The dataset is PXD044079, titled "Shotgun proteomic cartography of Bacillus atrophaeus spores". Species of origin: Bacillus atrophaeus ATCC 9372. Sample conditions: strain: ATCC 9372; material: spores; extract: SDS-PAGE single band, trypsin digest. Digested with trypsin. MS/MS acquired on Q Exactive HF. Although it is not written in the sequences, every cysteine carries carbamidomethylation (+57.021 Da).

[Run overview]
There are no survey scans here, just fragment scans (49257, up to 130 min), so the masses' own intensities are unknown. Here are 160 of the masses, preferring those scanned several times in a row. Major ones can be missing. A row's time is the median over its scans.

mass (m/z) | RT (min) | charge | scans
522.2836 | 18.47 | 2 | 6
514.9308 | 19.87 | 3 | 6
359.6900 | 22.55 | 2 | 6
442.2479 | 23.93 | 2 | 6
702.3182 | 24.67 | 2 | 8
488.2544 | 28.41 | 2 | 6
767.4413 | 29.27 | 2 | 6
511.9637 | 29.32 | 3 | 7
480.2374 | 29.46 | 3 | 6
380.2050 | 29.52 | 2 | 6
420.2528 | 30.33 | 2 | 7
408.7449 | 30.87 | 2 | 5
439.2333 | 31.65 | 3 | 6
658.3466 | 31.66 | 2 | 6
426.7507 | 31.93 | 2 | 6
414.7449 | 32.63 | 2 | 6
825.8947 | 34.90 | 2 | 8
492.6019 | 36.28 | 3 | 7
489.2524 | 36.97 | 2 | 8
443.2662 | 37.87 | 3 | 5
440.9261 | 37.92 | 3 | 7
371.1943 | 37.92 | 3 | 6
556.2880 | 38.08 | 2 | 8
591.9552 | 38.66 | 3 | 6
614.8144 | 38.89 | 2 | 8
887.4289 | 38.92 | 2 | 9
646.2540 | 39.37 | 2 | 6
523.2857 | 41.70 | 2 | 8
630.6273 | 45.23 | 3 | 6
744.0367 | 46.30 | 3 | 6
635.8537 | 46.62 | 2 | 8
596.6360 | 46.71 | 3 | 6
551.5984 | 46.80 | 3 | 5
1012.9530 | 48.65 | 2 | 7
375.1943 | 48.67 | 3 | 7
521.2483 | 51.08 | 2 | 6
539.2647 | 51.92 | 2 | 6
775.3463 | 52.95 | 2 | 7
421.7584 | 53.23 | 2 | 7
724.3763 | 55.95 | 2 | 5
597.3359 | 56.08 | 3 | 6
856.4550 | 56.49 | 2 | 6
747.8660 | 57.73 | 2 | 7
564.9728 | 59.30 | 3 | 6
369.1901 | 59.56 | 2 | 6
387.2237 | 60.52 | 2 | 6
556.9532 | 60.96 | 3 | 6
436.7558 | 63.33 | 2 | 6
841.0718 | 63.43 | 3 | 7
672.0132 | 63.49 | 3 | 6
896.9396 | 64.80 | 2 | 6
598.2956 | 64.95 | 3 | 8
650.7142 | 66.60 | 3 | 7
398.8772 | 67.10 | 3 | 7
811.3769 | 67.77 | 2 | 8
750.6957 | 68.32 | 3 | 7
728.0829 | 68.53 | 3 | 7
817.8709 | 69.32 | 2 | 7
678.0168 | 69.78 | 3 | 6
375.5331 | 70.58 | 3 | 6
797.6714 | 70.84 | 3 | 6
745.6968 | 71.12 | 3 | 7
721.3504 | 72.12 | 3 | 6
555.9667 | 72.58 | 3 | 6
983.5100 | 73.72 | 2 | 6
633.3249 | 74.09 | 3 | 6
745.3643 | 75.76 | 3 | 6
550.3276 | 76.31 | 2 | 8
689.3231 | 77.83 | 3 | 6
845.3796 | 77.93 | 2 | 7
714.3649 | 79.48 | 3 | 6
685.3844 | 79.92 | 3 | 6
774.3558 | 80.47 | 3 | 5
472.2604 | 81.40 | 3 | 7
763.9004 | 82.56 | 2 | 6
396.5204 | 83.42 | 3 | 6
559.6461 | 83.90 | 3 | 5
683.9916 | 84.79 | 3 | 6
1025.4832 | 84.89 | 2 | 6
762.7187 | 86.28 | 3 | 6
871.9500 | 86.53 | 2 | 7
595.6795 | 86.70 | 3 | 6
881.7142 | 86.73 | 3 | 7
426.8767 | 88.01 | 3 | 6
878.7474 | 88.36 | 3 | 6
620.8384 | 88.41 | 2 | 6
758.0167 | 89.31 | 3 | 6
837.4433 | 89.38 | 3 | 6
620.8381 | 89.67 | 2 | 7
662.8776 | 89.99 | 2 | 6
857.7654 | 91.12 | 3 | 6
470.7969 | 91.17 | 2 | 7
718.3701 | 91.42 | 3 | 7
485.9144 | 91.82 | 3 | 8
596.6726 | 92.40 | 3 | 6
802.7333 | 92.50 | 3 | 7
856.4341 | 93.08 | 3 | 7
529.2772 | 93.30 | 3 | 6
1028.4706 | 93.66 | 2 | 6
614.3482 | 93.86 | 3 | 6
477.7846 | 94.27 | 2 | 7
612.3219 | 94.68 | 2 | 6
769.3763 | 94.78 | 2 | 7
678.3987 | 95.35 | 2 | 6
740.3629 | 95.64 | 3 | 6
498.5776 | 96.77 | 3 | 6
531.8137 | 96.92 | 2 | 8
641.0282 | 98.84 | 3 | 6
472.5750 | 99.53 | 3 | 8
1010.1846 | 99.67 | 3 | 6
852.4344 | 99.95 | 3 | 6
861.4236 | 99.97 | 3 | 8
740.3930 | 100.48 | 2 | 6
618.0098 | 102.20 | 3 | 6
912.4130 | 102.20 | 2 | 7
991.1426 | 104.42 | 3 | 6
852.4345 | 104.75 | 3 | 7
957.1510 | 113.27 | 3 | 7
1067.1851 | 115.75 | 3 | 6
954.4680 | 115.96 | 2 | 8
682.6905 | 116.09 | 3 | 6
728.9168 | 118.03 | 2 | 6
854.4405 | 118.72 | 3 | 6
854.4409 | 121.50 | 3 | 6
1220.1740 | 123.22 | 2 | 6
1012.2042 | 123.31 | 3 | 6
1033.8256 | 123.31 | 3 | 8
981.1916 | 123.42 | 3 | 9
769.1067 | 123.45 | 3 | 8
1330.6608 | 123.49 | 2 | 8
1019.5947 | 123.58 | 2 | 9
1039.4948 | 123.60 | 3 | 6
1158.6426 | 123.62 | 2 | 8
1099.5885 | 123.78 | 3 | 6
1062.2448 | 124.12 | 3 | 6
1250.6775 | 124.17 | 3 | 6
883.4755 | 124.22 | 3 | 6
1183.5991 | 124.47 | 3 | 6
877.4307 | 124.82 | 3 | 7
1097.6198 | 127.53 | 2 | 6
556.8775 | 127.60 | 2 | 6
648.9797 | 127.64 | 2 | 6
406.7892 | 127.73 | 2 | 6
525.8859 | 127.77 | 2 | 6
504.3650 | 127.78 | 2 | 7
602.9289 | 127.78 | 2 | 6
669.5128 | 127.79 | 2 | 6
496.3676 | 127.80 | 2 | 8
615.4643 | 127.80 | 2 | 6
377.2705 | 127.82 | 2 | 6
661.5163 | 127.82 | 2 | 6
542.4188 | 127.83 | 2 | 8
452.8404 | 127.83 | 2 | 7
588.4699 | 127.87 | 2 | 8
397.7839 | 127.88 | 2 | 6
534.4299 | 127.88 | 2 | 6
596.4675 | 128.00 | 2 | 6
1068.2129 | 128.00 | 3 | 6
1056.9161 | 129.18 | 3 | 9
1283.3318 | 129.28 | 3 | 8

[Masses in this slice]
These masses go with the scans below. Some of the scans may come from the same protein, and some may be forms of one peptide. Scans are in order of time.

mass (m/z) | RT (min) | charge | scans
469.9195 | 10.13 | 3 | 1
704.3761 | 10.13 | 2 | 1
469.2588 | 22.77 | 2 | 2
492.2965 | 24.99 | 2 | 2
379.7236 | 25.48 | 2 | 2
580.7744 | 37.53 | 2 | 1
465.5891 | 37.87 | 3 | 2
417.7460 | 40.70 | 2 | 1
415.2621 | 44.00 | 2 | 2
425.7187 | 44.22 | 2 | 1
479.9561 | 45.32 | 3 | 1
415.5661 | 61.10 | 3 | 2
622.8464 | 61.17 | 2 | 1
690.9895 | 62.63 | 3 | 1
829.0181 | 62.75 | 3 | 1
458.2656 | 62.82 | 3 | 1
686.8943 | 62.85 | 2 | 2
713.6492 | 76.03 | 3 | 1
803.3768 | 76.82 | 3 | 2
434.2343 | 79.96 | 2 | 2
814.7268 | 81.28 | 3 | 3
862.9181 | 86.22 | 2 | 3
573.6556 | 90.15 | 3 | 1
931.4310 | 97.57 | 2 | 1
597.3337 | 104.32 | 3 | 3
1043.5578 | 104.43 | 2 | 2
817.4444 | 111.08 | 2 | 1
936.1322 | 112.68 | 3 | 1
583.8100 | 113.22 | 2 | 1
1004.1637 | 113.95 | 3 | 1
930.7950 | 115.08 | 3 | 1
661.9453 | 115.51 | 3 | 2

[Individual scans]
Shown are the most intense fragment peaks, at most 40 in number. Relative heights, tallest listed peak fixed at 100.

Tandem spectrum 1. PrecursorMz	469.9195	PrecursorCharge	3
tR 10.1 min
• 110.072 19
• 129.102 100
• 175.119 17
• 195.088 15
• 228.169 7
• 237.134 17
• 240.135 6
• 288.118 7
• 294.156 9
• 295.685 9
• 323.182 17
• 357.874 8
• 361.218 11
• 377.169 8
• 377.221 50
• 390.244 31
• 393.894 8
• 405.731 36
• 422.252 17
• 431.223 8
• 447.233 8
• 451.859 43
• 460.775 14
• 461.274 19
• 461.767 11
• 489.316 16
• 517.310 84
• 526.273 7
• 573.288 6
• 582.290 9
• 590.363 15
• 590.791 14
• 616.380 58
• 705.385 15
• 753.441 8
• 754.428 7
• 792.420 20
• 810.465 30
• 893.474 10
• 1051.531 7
Suggested sequence: VKEGTTSDTVSKR, 99%
Peaks accounted for:
y3: 390.24
y7: 792.42
y1: 175.12
y4: 489.32
y5: 590.36
y6: 705.39
y11^2: 590.79
y8: 893.47
y11-NH3^2: 582.29
y5^2: 295.69
y8^2: 447.23
y10^2: 526.27
b2: 228.17
y10: 1051.53
int EGT: 288.12

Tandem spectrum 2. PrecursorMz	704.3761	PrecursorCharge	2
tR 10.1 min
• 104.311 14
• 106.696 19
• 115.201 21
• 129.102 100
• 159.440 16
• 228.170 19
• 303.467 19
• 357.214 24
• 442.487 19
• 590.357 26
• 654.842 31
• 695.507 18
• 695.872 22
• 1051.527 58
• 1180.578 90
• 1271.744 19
The same neutral mass as scan 1, in a different charge state and at about the same time. Recurring here: scan 1's b2, y5 and y10.
Suggested sequence: VKEGTTSDTVSKR, 90%
Peaks accounted for:
y11: 1180.58
y10: 1051.53
y12^2: 654.84
y5: 590.36
b3: 357.21
prec-NH3^2: 695.87
b2: 228.17

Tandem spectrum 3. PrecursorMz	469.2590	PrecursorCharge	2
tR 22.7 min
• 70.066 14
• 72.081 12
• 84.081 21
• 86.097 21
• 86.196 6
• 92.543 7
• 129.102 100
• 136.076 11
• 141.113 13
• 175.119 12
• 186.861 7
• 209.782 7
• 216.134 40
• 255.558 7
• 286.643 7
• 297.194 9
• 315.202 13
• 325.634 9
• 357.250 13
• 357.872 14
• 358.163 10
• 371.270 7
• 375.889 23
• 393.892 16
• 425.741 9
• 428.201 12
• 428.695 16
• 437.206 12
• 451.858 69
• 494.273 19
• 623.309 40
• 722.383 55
Suggested sequence: SKVETAFR, 99%
Peaks accounted for:
y6: 722.38
y5: 623.31
b2: 216.13
Imm-K-NH3: 84.08
y4: 494.27
b3: 315.20
y1: 175.12
Imm-V: 72.08
b3-H2O: 297.19
y7^2: 425.74

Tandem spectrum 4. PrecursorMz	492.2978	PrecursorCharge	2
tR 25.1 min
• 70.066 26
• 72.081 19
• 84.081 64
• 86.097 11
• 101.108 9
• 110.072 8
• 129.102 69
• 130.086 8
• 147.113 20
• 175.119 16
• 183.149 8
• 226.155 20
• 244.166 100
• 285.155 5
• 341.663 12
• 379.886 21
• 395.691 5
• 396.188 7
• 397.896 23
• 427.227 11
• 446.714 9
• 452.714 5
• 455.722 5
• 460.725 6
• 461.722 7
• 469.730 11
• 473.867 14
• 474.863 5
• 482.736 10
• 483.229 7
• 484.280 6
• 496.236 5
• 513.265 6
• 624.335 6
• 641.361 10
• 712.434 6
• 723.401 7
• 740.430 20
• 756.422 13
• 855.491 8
Suggested sequence: KVENGLVPK, 99%
Peaks accounted for:
y2: 244.17
y1-H2O: 129.10
Imm-K-NH3: 84.08
Imm-P: 70.07
y1: 147.11
b7: 740.43
y2-H2O: 226.16
Imm-V: 72.08
y7: 756.42
Imm-L/I: 86.10
b6: 641.36
a1: 101.11
y1-NH3: 130.09
y8: 855.49
b7-NH3: 723.40
a7: 712.43
b6-NH3: 624.34
int NGL: 285.16

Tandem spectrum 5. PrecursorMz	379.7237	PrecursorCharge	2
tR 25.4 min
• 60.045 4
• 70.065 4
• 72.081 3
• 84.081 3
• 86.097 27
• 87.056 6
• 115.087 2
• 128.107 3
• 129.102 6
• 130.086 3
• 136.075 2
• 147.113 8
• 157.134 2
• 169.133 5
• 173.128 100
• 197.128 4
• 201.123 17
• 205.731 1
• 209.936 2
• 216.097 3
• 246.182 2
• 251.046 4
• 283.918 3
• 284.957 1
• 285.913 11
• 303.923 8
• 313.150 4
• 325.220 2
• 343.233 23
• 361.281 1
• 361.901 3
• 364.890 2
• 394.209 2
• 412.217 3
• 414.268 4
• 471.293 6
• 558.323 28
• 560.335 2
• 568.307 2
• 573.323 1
Suggested sequence: SLSGAPVK, 99%
Peaks accounted for:
a2: 173.13
y6: 558.32
Imm-L/I: 86.10
y3: 343.23
b2: 201.12
y1: 147.11
y1-H2O: 129.10
y5: 471.29
int PV-CO: 169.13
a1: 60.05
int PV: 197.13
int SGAP: 313.15
y4: 414.27
Imm-P: 70.07
Imm-K-NH3: 84.08
Imm-V: 72.08
y1-NH3: 130.09
int SGA: 216.10
y3-H2O: 325.22
y2: 246.18

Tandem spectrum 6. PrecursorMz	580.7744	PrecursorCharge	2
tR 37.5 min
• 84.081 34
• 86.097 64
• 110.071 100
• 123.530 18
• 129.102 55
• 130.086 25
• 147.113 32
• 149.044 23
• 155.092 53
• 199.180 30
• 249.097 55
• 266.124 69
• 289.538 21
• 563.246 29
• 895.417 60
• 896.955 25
Suggested sequence: HQPDYMLEK, 90%
Peaks accounted for:
Imm-H: 110.07
b2: 266.12
Imm-L/I: 86.10
y7: 895.42
y1-H2O: 129.10
b2-NH3: 249.10
Imm-K-NH3: 84.08
y1: 147.11
y1-NH3: 130.09

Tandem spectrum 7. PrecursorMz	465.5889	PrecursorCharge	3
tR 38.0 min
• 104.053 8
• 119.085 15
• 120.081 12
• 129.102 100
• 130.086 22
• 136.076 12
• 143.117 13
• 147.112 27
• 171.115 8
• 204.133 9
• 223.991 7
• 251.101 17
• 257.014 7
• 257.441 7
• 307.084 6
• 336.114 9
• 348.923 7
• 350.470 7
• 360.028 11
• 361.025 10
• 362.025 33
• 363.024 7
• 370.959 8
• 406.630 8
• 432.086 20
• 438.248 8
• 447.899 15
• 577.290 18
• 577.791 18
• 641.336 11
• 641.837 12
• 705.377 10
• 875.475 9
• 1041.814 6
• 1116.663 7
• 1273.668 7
Suggested sequence: LKDYGLDKDTVK, 90%
Peaks accounted for:
y1-H2O: 129.10
y1: 147.11
y1-NH3: 130.09
b5: 577.29
y11^2 iso1: 641.84
Imm-Y: 136.08
y11^2: 641.34
y6: 705.38
y8: 875.48
y8^2: 438.25

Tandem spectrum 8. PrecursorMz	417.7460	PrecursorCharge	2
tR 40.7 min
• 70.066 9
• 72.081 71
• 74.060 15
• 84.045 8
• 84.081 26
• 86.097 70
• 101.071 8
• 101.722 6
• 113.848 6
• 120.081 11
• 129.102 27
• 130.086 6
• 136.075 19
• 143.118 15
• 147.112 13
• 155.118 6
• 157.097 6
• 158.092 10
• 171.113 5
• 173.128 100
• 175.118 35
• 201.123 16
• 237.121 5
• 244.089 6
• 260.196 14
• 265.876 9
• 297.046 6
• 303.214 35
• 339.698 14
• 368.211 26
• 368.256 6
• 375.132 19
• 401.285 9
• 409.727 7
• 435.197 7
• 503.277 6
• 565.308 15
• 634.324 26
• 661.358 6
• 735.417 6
Suggested sequence: VGLFDKR, 98%
Peaks accounted for:
Imm-V: 72.08
Imm-L/I: 86.10
y1: 175.12
y2: 303.21
a2: 129.10
y6^2: 368.21
Imm-K-NH3: 84.08
y4: 565.31
int GL-CO: 143.12
y5^2: 339.70
Imm-F: 120.08
y1-NH3: 158.09
y6: 735.42
y5-NH3: 661.36
b2: 157.10
int GL: 171.11

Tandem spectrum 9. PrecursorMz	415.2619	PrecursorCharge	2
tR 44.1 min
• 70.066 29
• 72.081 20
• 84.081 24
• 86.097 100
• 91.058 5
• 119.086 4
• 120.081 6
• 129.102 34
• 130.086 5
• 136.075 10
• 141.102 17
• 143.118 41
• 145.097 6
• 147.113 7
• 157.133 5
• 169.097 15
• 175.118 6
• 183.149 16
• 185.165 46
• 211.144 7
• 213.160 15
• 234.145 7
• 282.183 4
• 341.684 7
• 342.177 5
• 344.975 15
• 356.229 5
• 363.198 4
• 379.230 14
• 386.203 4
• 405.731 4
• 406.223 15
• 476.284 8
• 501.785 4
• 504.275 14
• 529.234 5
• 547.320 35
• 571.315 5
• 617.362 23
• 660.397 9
Suggested sequence: IVLGGGVSK, 98%
Peaks accounted for:
Imm-L/I: 86.10
a2: 185.17
y1-H2O: 129.10
Imm-K-NH3: 84.08
y7: 617.36
Imm-V: 72.08
b2: 213.16
y6: 504.28
y2: 234.15
y1: 147.11
y1-NH3: 130.09

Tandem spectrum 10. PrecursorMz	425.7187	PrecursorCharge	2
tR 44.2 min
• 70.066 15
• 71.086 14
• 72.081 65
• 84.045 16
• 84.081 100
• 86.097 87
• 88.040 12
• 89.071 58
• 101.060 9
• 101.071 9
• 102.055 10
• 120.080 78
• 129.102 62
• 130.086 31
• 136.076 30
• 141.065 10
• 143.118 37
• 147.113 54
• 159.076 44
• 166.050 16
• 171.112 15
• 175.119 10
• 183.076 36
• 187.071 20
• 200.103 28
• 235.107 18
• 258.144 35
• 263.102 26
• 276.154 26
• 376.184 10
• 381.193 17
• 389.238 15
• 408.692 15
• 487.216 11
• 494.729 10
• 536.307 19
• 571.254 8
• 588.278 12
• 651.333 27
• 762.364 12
Suggested sequence: AQDFLEK, 99%
Peaks accounted for:
Imm-K-NH3: 84.08
Imm-L/I: 86.10
Imm-F: 120.08
y1-H2O: 129.10
y1: 147.11
b2-NH3: 183.08
y2-H2O: 258.14
y1-NH3: 130.09
b2: 200.10
y5: 651.33
y2: 276.15
int DF: 263.10
y4: 536.31
int DF-CO: 235.11
y6-H2O^2: 381.19
Imm-E-H2O: 84.05
y3: 389.24
Imm-D: 88.04
y6-NH3: 762.36
Imm-E: 102.06
int DFL: 376.18
Imm-Q: 101.07

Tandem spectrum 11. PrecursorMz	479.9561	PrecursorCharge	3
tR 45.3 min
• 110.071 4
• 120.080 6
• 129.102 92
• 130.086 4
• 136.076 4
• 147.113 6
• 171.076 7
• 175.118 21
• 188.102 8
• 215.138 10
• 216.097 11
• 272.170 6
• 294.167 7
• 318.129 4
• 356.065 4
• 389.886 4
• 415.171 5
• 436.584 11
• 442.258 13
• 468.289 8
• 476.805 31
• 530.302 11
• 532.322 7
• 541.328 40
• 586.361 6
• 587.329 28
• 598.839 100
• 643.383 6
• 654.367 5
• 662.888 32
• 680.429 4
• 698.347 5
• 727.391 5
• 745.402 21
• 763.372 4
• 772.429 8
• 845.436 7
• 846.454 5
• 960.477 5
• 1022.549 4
Suggested sequence: LKDEPLRGAALVR, 99%
Peaks accounted for:
y11^2: 598.84
y10^2: 541.33
y12^2: 662.89
y9^2: 476.81
y1: 175.12
y12^3: 442.26
y9-NH3^2: 468.29
y10-H2O^2: 532.32
y6: 586.36
y12-NH3^2: 654.37
Likely interfering peptide: STEIGQLGR [z=2] - b3 318.13, y5 530.30, y6 643.38, y7 772.43

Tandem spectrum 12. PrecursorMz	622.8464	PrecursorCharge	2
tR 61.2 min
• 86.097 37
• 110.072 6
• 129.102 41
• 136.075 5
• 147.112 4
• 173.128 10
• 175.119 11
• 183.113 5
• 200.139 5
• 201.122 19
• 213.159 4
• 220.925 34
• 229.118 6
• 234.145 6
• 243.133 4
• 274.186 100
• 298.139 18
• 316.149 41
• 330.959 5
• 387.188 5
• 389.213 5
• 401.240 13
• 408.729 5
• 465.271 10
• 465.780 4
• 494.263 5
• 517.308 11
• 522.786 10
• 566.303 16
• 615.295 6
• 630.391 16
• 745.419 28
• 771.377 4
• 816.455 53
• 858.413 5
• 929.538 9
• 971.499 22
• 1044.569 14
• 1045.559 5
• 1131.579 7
Suggested sequence: LSDIADIKDVR, 99%
Peaks accounted for:
y2: 274.19
y7: 816.46
b3: 316.15
Imm-L/I: 86.10
y6: 745.42
b9: 971.50
b2: 201.12
b3-H2O: 298.14
y5: 630.39
y10^2: 566.30
y9: 1044.57
y4: 517.31
y1: 175.12
a2: 173.13
y8^2: 465.27
y9^2: 522.79
y8: 929.54
b6: 615.30
int DI: 229.12
b2-H2O: 183.11
y7^2: 408.73
int SDIA: 387.19
y3: 389.21

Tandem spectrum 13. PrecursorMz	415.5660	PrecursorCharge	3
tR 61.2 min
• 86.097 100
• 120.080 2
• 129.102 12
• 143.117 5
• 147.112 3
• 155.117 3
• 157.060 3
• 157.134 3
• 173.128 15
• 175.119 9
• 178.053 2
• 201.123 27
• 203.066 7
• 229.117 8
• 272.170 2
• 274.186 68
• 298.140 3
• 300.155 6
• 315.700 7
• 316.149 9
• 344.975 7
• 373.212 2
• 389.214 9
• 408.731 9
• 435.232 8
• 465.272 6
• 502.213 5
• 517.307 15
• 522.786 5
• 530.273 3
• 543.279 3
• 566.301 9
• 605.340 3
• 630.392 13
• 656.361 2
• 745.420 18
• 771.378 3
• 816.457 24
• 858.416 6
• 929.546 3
The same neutral mass as scan 12, in a different charge state and at about the same time. Shared peaks include scan 12's y5, y6, y7, y7^2, y8, y8^2, y9^2 and y10^2.
Suggested sequence: LSDIADIKDVR, 99%
Peaks accounted for:
Imm-L/I: 86.10
y2: 274.19
b2: 201.12
y7: 816.46
y6: 745.42
y4: 517.31
a2: 173.13
y5: 630.39
y1: 175.12
b3: 316.15
y3: 389.21
y10^2: 566.30
y7^2: 408.73
int DI: 229.12
y5^2: 315.70
int SD: 203.07
int DIA: 300.16
y8^2: 465.27
y9^2: 522.79
b3-H2O: 298.14
y8: 929.55
y6^2: 373.21

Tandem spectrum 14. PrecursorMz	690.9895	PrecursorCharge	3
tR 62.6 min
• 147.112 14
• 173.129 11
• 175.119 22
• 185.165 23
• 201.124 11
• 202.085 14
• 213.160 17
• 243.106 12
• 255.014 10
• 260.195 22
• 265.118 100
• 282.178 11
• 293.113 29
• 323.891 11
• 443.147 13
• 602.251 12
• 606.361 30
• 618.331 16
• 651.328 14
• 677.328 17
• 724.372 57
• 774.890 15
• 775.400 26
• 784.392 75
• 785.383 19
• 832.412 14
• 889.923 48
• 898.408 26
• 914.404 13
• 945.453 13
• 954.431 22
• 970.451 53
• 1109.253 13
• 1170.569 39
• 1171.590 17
Suggested sequence: YEDDTPDFDKEKDNVLK, 99%
Peaks accounted for:
a2: 265.12
y12^2: 724.37
y15^2: 889.92
b2: 293.11
int VL-CO: 185.17
y2: 260.20
y16^2: 954.43
int VL: 213.16
y10^2: 618.33
y13^2: 774.89
y1: 147.11
y14^2: 832.41

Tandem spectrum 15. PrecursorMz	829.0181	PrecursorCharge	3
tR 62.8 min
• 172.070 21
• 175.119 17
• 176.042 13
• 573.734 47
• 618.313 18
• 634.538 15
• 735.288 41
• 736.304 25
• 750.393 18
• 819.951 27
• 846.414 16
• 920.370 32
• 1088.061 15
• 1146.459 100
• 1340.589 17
Suggested sequence: NGAGGEIGHICCIPEGGAPCNCGK, 60%
Peaks accounted for:
y11: 1146.46
y11^2: 573.73
y6: 735.29
y9: 920.37
b2: 172.07

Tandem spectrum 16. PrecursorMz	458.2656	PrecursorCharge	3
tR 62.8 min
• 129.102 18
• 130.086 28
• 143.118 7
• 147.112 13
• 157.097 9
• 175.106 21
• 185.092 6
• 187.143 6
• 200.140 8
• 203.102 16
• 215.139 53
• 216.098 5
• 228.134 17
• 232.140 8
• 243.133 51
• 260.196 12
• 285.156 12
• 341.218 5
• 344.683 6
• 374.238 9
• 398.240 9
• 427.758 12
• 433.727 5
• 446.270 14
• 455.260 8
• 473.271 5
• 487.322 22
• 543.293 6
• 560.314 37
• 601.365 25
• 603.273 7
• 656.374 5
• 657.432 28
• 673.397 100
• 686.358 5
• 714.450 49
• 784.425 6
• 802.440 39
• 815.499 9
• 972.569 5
Suggested sequence: TNGKDSIGINIIK, 99%
Peaks accounted for:
y1-NH3: 130.09
y6: 657.43
y4: 487.32
y1-H2O: 129.10
y1: 147.11
y2: 260.20
b6: 603.27
y3^2: 187.14
y9: 972.57
b2: 216.10
Likely interfering peptide: TTLNINIK [z=2] - b2 203.10, y3 374.24, y5 601.37, y6 714.45, y7 815.50

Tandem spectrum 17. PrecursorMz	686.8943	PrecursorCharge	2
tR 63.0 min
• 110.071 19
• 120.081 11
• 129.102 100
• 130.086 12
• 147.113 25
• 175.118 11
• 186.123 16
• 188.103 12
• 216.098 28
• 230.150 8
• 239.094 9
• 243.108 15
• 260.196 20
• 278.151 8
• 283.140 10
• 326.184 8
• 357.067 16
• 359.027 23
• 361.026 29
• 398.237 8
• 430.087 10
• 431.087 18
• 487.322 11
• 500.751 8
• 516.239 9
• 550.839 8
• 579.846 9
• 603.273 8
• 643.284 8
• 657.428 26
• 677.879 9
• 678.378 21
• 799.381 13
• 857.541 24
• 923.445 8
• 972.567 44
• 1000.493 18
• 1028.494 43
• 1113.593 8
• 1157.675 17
Same neutral mass as scan 16, in a different charge state and at about the same time. Recurring here: that scan's b2, b6, y1, y2, y4, y6 and y9.
Suggested sequence: TNGKDSIGINIIK, 99%
Peaks accounted for:
y1-H2O: 129.10
y9: 972.57
b2: 216.10
y6: 657.43
y1: 147.11
y8: 857.54
prec-NH3^2: 678.38
y2: 260.20
b10: 1000.49
y11: 1157.68
int GK: 186.12
a2: 188.10
y1-NH3: 130.09
y4: 487.32
b5: 516.24
prec-H2O^2: 677.88
b6: 603.27
y10^2: 550.84
b10^2: 500.75
int IGIN: 398.24
b11: 1113.59

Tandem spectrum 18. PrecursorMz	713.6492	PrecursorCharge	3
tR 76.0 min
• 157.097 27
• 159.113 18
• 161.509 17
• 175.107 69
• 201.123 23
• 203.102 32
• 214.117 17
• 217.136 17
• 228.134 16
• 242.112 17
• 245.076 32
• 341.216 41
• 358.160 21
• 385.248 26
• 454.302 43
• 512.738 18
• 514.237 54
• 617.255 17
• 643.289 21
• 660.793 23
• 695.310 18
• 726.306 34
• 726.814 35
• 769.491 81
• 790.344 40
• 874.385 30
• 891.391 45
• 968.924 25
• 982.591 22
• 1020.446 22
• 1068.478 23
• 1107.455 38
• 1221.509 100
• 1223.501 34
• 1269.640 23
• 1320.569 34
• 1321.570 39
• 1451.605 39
Suggested sequence: TTGADEIMVNSETFEHSDR, 99%
Peaks accounted for:
y10: 1221.51
a2: 175.11
y4: 514.24
y7: 891.39
y6: 790.34
y12: 1451.61
y11 iso1: 1321.57
y9: 1107.46
y12^2 iso1: 726.81
y11: 1320.57
y12^2: 726.31
int DE: 245.08
b2: 203.10
y7-NH3: 874.39
y17^2: 968.92
y11^2: 660.79
y8: 1020.45
y5: 643.29
int DEI: 358.16
b3-H2O: 242.11
int VN: 214.12

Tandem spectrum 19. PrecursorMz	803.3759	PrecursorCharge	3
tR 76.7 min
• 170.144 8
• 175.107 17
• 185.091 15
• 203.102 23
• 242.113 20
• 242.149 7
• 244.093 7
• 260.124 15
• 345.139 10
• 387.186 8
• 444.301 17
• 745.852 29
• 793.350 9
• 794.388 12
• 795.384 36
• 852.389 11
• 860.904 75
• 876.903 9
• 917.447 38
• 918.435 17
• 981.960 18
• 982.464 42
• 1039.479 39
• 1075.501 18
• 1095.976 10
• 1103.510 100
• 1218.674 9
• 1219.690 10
Relative to scan 18, this peptide measures about 269.18 Da heavier. The peaks in common include scan 18's b2. Moved by the same mass, divided by the ion's charge: scan 18's y11^2 to 795.38 (y13^2 here), y12^2 to 860.90 (y14^2 here), y17^2 to 1103.51 (y19^2 here).
Suggested sequence: TTGADEIMVNSETFEHSDRLR, 90%
Peaks accounted for:
y19^2: 1103.51
y14^2: 860.90
y17^2: 1039.48
y15^2: 917.45
y13^2: 795.38
y12^2: 745.85
b2: 203.10
b3-H2O: 242.11
y16^2: 981.96
a2: 175.11
y3: 444.30
b2-H2O: 185.09
b3: 260.12
y14-NH3^2: 852.39
int TGAD: 345.14
int GAD: 244.09

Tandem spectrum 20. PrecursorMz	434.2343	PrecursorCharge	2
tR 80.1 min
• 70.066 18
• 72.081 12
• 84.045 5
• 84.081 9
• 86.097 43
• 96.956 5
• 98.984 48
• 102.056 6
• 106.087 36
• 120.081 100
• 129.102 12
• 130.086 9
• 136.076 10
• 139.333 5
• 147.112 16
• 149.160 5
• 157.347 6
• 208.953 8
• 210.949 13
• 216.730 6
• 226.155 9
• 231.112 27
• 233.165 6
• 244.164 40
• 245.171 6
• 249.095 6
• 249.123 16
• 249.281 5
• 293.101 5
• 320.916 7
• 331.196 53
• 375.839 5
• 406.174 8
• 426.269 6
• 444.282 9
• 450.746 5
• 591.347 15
Suggested sequence: EFFLSPK, 99%
Peaks accounted for:
Imm-F: 120.08
y3: 331.20
Imm-L/I: 86.10
y2: 244.16
Imm-P: 70.07
a2: 249.12
y1: 147.11
y5: 591.35
y1-H2O: 129.10
Imm-K-NH3: 84.08
y2-H2O: 226.16
y1-NH3: 130.09
y4: 444.28
b3-H2O: 406.17
y4-H2O: 426.27
a1: 102.06
Imm-E-H2O: 84.05

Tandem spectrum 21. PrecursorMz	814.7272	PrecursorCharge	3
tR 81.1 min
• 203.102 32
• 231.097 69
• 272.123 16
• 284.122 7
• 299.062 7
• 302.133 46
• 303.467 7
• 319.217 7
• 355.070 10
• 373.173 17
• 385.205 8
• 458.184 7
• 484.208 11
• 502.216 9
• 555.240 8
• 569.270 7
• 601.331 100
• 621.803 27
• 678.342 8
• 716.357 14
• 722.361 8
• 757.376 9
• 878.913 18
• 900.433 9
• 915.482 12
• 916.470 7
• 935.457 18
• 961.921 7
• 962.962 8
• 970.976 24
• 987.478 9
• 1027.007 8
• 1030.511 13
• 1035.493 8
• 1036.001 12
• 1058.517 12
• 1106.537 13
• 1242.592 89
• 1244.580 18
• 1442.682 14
Suggested sequence: TEAAEALENASLPDDAKDPEISR, 99%
Peaks accounted for:
y5: 601.33
y11: 1242.59
b2: 231.10
b3: 302.13
a2: 203.10
y11^2: 621.80
y18^2: 970.98
y16^2: 878.91
y17^2: 935.46
b4: 373.17
int EAA: 272.12
y6: 716.36
y21^2: 1106.54
y9: 1030.51
y8: 915.48
y19^2 iso1: 1036.00
b5-H2O: 484.21
y14^2: 757.38
b5: 502.22
b6-H2O: 555.24
y12^2: 678.34
y19^2: 1035.49
int AEAL: 385.21
y19-NH3^2: 1027.01
b3-H2O: 284.12

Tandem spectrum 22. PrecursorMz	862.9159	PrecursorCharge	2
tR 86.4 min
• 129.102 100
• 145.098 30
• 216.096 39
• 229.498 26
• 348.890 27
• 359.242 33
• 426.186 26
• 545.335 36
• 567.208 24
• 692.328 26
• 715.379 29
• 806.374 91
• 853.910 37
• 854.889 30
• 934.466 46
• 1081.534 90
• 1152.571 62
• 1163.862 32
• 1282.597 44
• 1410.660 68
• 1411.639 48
Suggested sequence: GGTVEEAFKNSMDLAR, 99%
Peaks accounted for:
y7: 806.37
y9: 1081.53
y12: 1410.66
y10: 1152.57
y8: 934.47
b3: 216.10
prec-H2O^2: 853.91
y3: 359.24
b5-H2O: 426.19
y6: 692.33

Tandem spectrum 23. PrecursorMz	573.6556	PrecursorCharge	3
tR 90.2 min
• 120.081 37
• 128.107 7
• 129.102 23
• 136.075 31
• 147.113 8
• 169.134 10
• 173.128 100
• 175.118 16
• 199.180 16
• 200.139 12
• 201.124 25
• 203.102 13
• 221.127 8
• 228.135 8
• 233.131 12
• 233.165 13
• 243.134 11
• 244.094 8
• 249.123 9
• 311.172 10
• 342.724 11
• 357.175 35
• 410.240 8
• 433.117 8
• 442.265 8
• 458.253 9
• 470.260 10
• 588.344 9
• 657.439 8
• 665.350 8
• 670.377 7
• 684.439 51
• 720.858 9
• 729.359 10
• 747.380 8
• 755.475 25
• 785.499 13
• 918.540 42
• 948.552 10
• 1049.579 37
Suggested sequence: TVLENIMYAPVNVKK, 90%
Peaks accounted for:
a2: 173.13
y6: 684.44
y8: 918.54
y9: 1049.58
int LEN: 357.18
Imm-Y: 136.08
y7: 755.48
b2: 201.12
y1-H2O: 129.10
int NI-CO: 200.14
int LE: 243.13
y6^2: 342.72
int PVN: 311.17
int LENI: 470.26
y1: 147.11
int PVNV: 410.24
int EN: 244.09
int NI: 228.14
b6: 670.38

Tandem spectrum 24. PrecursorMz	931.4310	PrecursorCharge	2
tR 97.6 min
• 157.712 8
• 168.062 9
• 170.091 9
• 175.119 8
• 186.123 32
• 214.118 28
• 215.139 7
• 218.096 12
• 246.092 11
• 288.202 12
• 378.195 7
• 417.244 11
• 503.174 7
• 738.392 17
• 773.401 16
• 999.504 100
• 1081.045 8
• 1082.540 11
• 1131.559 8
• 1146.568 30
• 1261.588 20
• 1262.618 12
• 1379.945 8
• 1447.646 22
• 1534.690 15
Suggested sequence: NVNSGEDFPEQLDELR, 99%
Peaks accounted for:
y8: 999.50
a2: 186.12
y9: 1146.57
b2: 214.12
y12: 1447.65
y10: 1261.59
y6: 773.40
y13: 1534.69
y2: 288.20
y3: 417.24
y1: 175.12

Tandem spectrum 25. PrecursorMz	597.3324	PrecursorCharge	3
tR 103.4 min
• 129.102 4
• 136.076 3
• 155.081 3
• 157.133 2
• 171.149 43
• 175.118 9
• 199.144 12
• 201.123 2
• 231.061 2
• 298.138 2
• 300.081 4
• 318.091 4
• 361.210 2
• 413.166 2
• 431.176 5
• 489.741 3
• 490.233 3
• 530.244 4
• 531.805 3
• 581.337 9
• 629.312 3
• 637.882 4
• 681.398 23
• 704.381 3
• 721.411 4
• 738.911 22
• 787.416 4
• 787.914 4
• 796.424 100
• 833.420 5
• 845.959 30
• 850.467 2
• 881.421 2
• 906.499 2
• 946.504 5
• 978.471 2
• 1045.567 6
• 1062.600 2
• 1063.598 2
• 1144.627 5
Suggested sequence: VVDDSIVVIENIYRR, 99%
Peaks accounted for:
y13^2: 796.42
a2: 171.15
y14^2: 845.96
y11^2: 681.40
y12^2: 738.91
b2: 199.14
y9^2: 581.34
y1: 175.12
y8-NH3: 1045.57
int DDSI: 431.18
y6-NH3: 833.42
y7-NH3: 946.50
y13-NH3^2: 787.91
int DDS: 318.09
y10^2: 637.88
y13-H2O^2: 787.42
int DDS-H2O: 300.08
y5: 721.41
b6: 629.31
y5-NH3: 704.38
y8^2: 531.81
Imm-Y: 136.08
y5^2: 361.21
int SI: 201.12
y8 iso1: 1063.60
int DD: 231.06
y8: 1062.60

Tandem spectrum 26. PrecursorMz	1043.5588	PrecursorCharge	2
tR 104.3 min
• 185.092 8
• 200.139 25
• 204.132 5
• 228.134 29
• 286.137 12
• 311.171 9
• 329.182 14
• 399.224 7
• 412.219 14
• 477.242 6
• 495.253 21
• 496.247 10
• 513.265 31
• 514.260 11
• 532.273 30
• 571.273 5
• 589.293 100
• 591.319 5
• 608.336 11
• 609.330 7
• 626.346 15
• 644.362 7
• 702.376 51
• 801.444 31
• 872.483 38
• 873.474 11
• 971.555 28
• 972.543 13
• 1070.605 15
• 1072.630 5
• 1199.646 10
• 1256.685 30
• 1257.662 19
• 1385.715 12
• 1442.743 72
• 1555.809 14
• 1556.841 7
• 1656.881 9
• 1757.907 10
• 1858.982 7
Suggested sequence: NITTTIGEGEVVAVIGPSGSGK, 99%
Peaks accounted for:
y7: 589.29
y16: 1442.74
y8: 702.38
y10: 872.48
b5-H2O: 513.27
y9: 801.44
y14: 1256.69
y6: 532.27
b2: 228.13
y11: 971.56
a2: 200.14
b6-H2O: 626.35
y12: 1070.61
b4-H2O: 412.22
b3: 329.18
y17: 1555.81
int GEV: 286.14
y15: 1385.72
b5-NH3: 514.26
y13: 1199.65
y19: 1757.91
b3-H2O: 311.17
y18: 1656.88
int PS: 185.09
int EVVA: 399.22
b6: 644.36
y20: 1858.98
y2: 204.13
y13-H2O^2: 591.32
y7-H2O: 571.27

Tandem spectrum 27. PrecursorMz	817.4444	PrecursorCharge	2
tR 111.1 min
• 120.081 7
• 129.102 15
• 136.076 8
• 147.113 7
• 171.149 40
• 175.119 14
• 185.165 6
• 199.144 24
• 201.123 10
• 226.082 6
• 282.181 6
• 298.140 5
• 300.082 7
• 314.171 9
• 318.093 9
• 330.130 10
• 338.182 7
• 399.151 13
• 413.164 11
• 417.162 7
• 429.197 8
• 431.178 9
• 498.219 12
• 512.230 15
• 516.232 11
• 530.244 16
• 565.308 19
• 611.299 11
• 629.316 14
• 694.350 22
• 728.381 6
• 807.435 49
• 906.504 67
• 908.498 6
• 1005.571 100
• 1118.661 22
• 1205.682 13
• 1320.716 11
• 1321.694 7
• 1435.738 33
Relative to scan 25, the neutral mass is about 156.10 Da lighter. Shared peaks include scan 25's b2, b6 and y1. Shifted by that mass: scan 25's y5 to 565.31 (y4 here), y8 to 906.50 (y7 here).
Suggested sequence: VVDDSIVVIENIYR, 99%
Peaks accounted for:
y8: 1005.57
y7: 906.50
y6: 807.44
a2: 171.15
y12: 1435.74
b2: 199.14
y9: 1118.66
y5: 694.35
y4: 565.31
y1: 175.12
b6: 629.32
y10: 1205.68
b5-H2O: 498.22
b6-H2O: 611.30
b5: 516.23
y11: 1320.72
int VDD: 330.13
int SI: 201.12
int DDSI: 431.18
int DDS: 318.09
b3: 314.17
Imm-Y: 136.08
b4: 429.20
y2: 338.18
int DDS-H2O: 300.08
int VDDS: 417.16
b7: 728.38

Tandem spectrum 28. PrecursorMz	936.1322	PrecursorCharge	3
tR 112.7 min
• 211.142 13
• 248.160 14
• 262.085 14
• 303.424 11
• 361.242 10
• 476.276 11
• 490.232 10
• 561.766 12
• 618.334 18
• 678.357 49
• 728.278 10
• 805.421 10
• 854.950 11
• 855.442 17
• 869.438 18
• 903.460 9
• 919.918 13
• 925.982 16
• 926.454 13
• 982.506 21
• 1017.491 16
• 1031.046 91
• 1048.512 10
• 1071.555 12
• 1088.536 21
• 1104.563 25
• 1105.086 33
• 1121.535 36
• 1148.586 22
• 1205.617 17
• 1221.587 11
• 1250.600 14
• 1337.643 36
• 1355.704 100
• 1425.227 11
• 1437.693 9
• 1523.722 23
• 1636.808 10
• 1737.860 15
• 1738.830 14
Suggested sequence: YSM(+15.99)NSFPILTLSVSSDKDSLEDLTK, 90%
Peaks accounted for:
y19^2: 1031.05
y12: 1337.64
y20^2: 1104.56
y14: 1523.72
y18^2: 982.51
y16^2: 869.44
y17^2: 925.98
y16: 1737.86
y11: 1250.60
y2: 248.16
y4: 476.28
b6-H2O: 728.28
y7: 805.42
y15: 1636.81
y3: 361.24

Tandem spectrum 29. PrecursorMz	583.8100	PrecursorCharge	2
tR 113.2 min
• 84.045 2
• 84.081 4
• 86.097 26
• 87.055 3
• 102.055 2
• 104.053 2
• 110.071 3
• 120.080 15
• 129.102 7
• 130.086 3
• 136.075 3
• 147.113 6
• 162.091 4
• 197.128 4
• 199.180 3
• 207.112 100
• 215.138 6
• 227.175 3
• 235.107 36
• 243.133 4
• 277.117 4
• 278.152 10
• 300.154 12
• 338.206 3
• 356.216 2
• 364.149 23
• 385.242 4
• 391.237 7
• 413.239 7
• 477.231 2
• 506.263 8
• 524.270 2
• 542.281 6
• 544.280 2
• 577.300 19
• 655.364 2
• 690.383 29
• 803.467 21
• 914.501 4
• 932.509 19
Suggested sequence: SFEIIADIMK, 99%
Peaks accounted for:
a2: 207.11
b2: 235.11
y6: 690.38
Imm-L/I: 86.10
b3: 364.15
y7: 803.47
y5: 577.30
y8: 932.51
Imm-F: 120.08
int IAD: 300.15
y2: 278.15
y4: 506.26
y1-H2O: 129.10
y3: 391.24
int IIAD: 413.24
y1: 147.11
int EI-CO: 215.14
Imm-K-NH3: 84.08
int FE: 277.12
int EI: 243.13
y8-H2O: 914.50
y1-NH3: 130.09
int EII-H2O: 338.21
int II: 227.18
int II-CO: 199.18
Imm-M: 104.05
Imm-E-H2O: 84.05
Imm-E: 102.06
b4: 477.23
int EII: 356.22

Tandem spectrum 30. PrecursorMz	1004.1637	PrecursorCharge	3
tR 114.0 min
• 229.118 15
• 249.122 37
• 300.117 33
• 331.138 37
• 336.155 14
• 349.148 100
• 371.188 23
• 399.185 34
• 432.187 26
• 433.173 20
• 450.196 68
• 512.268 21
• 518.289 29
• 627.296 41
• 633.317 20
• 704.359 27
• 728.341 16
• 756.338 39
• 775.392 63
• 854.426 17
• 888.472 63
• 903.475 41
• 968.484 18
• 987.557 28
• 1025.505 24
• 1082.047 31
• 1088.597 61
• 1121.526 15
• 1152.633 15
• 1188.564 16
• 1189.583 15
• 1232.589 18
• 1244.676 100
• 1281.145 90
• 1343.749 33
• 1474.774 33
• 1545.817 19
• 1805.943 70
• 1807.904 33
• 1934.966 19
Suggested sequence: NSFTPSDVLDEPYAMVGVTVIAADKNEK, 99%
Peaks accounted for:
y12: 1244.68
b3: 349.15
y24^2: 1281.15
y17: 1805.94
b4: 450.20
y7: 775.39
y8: 888.47
y10: 1088.60
int PSDVLD: 627.30
y17^2: 903.48
int FT: 249.12
b3-H2O: 331.14
int PSDV: 399.19
y14: 1474.77
int PSD: 300.12
y13: 1343.75
y20^2: 1082.05
y4: 518.29
y9: 987.56
y6: 704.36
b4-H2O: 432.19
y19^2: 1025.51
int IAAD: 371.19
int PSDVL: 512.27
y5: 633.32
b4-NH3: 433.17
y18: 1934.97
y15: 1545.82
y23^2: 1232.59
int LD: 229.12
int SFT: 336.16

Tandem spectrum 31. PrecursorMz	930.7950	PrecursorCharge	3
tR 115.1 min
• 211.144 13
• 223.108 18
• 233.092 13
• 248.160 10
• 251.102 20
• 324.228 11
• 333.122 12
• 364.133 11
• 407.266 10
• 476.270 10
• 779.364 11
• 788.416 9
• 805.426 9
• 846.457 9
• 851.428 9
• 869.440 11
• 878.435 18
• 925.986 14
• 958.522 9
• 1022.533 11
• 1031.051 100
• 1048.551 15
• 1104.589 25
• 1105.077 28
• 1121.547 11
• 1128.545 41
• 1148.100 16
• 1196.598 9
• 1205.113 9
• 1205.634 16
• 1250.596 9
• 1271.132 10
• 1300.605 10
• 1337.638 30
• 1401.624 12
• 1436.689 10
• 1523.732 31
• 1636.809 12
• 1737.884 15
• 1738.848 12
Compared with scan 28, this peptide measures about 16.01 Da lighter. Shared peaks include that scan's y11, y12, y14, y15, y16, y16^2, y17^2 and y19^2.
Suggested sequence: YSMNSFPILTLSVSSDKDSLEDLTK, 99%
Peaks accounted for:
y19^2: 1031.05
y14: 1523.73
y12: 1337.64
y20^2: 1104.59
b2: 251.10
a2: 223.11
y21^2: 1148.10
y16: 1737.88
y9: 1048.55
y17^2: 925.99
int PI: 211.14
b2-H2O: 233.09
int SMN: 333.12
y15: 1636.81
y16^2: 869.44
int PIL: 324.23
y19-NH3^2: 1022.53
b3-H2O: 364.13
y13: 1436.69
y2: 248.16
y4: 476.27
y22^2: 1205.11
y22-NH3^2: 1196.60
y11: 1250.60
y7: 805.43
y7-NH3: 788.42

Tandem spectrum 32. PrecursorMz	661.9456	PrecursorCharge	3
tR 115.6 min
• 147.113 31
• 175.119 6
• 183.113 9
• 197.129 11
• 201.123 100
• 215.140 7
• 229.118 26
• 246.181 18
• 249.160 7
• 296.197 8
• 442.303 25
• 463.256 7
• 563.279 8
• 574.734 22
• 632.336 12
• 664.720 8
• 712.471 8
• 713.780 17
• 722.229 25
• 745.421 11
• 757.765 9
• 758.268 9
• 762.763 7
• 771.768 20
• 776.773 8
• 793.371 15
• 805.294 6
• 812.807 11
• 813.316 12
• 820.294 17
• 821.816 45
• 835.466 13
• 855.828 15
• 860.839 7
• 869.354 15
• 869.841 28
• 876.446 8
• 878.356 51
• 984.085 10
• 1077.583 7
Suggested sequence: unassigned

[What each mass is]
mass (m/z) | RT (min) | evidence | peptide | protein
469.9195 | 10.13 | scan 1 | VKEGTTSDTVSKR | Transporter involved in surfactin self-resistance (A0ABM5LTE9)
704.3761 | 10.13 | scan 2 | VKEGTTSDTVSKR | Transporter involved in surfactin self-resistance (A0ABM5LTE9)
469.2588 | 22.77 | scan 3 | SKVETAFR | Glucokinase (A0ABN3ZAU9)
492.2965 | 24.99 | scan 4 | KVENGLVPK | Transporter involved in surfactin self-resistance (A0ABM5LTE9)
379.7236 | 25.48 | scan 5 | SLSGAPVK | Transporter involved in surfactin self-resistance (A0ABM5LTE9)
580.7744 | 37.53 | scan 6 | HQPDYMLEK | ppaX
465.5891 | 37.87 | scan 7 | LKDYGLDKDTVK | Transporter involved in surfactin self-resistance (A0ABM5LTE9)
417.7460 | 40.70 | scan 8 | VGLFDKR | High affinity arginine ABC transporter (ATP-binding protein) (A0ABM5LYL3)
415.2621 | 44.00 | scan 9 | IVLGGGVSK | Glucokinase (A0ABN3ZAU9)
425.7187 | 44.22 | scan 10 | AQDFLEK | High affinity arginine ABC transporter (ATP-binding protein) (A0ABM5LYL3)
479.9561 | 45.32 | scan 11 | LKDEPLRGAALVR | Transporter involved in surfactin self-resistance (A0ABM5LTE9)
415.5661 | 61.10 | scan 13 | LSDIADIKDVR | Transporter involved in surfactin self-resistance (A0ABM5LTE9)
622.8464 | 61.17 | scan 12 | LSDIADIKDVR | Transporter involved in surfactin self-resistance (A0ABM5LTE9)
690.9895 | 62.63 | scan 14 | YEDDTPDFDKEKDNVLK | Transporter involved in surfactin self-resistance (A0ABM5LTE9)
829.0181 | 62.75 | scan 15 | NGAGGEIGHICCIPEGGAPCNCGK (uncertain) | Glucokinase (A0ABN3ZAU9), if the peptide is right
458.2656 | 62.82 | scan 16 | TNGKDSIGINIIK | Transporter involved in surfactin self-resistance (A0ABM5LTE9)
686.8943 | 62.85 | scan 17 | TNGKDSIGINIIK | Transporter involved in surfactin self-resistance (A0ABM5LTE9)
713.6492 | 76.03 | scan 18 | TTGADEIMVNSETFEHSDR | Alkanal monooxygenase (A0ABN3ZI04)
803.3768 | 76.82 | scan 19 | TTGADEIMVNSETFEHSDRLR | Alkanal monooxygenase (A0ABN3ZI04)
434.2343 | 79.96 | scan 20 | EFFLSPK | High affinity arginine ABC transporter (ATP-binding protein) (A0ABM5LYL3)
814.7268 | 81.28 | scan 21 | TEAAEALENASLPDDAKDPEISR | Transporter involved in surfactin self-resistance (A0ABM5LTE9)
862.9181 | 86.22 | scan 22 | GGTVEEAFKNSMDLAR | Alkanal monooxygenase (A0ABN3ZI04)
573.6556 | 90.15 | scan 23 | TVLENIMYAPVNVKK | High affinity arginine ABC transporter (ATP-binding protein) (A0ABM5LYL3)
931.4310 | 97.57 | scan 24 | NVNSGEDFPEQLDELR | Alkanal monooxygenase (A0ABN3ZI04)
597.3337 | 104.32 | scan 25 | VVDDSIVVIENIYRR | Transporter involved in surfactin self-resistance (A0ABM5LTE9)
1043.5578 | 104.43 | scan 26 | NITTTIGEGEVVAVIGPSGSGK | High affinity arginine ABC transporter (ATP-binding protein) (A0ABM5LYL3)
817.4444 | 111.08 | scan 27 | VVDDSIVVIENIYR | Transporter involved in surfactin self-resistance (A0ABM5LTE9)
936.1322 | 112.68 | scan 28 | YSM(+15.99)NSFPILTLSVSSDKDSLEDLTK | Transporter involved in surfactin self-resistance (A0ABM5LTE9)
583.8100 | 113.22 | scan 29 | SFEIIADIMK | Alkanal monooxygenase (A0ABN3ZI04)
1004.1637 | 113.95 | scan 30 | NSFTPSDVLDEPYAMVGVTVIAADKNEK | Alkanal monooxygenase (A0ABN3ZI04)
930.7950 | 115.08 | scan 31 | YSMNSFPILTLSVSSDKDSLEDLTK | Transporter involved in surfactin self-resistance (A0ABM5LTE9)
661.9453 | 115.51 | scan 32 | unknown | -

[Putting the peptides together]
- Scans 1, 2, 4, 5, 7, 11, 12, 13, 14, 16, 17, 21, 25, 27, 28 and 31: 12 peptides of Transporter involved in surfactin self-resistance (BATR1942_00890, A0ABM5LTE9). These scans cover residues 107-163, 192-203, 292-302, 310-322, 433-447, 450-462, 530-537, 654-670 and 818-830 of its 1054 residues.
- Scans 3 and 9: 2 peptides of Glucokinase (BATR1942_10740, A0ABN3ZAU9). These scans cover residues 258-266 and 273-280 of its 321 residues. Scan 15 may belong here too.
- Scans 8, 10, 20, 23 and 26: 5 peptides of High affinity arginine ABC transporter (ATP-binding protein) (BATR1942_10290, A0ABM5LYL3). These scans cover residues 19-40, 93-107, 124-130, 222-228 and 232-238 of its 240 residues.
- Scans 18, 19, 22, 24, 29 and 30: 6 peptides of Alkanal monooxygenase (BATR1942_14975, A0ABN3ZI04). These scans cover residues 22-37, 130-145, 210-237 and 304-334 of its 336 residues.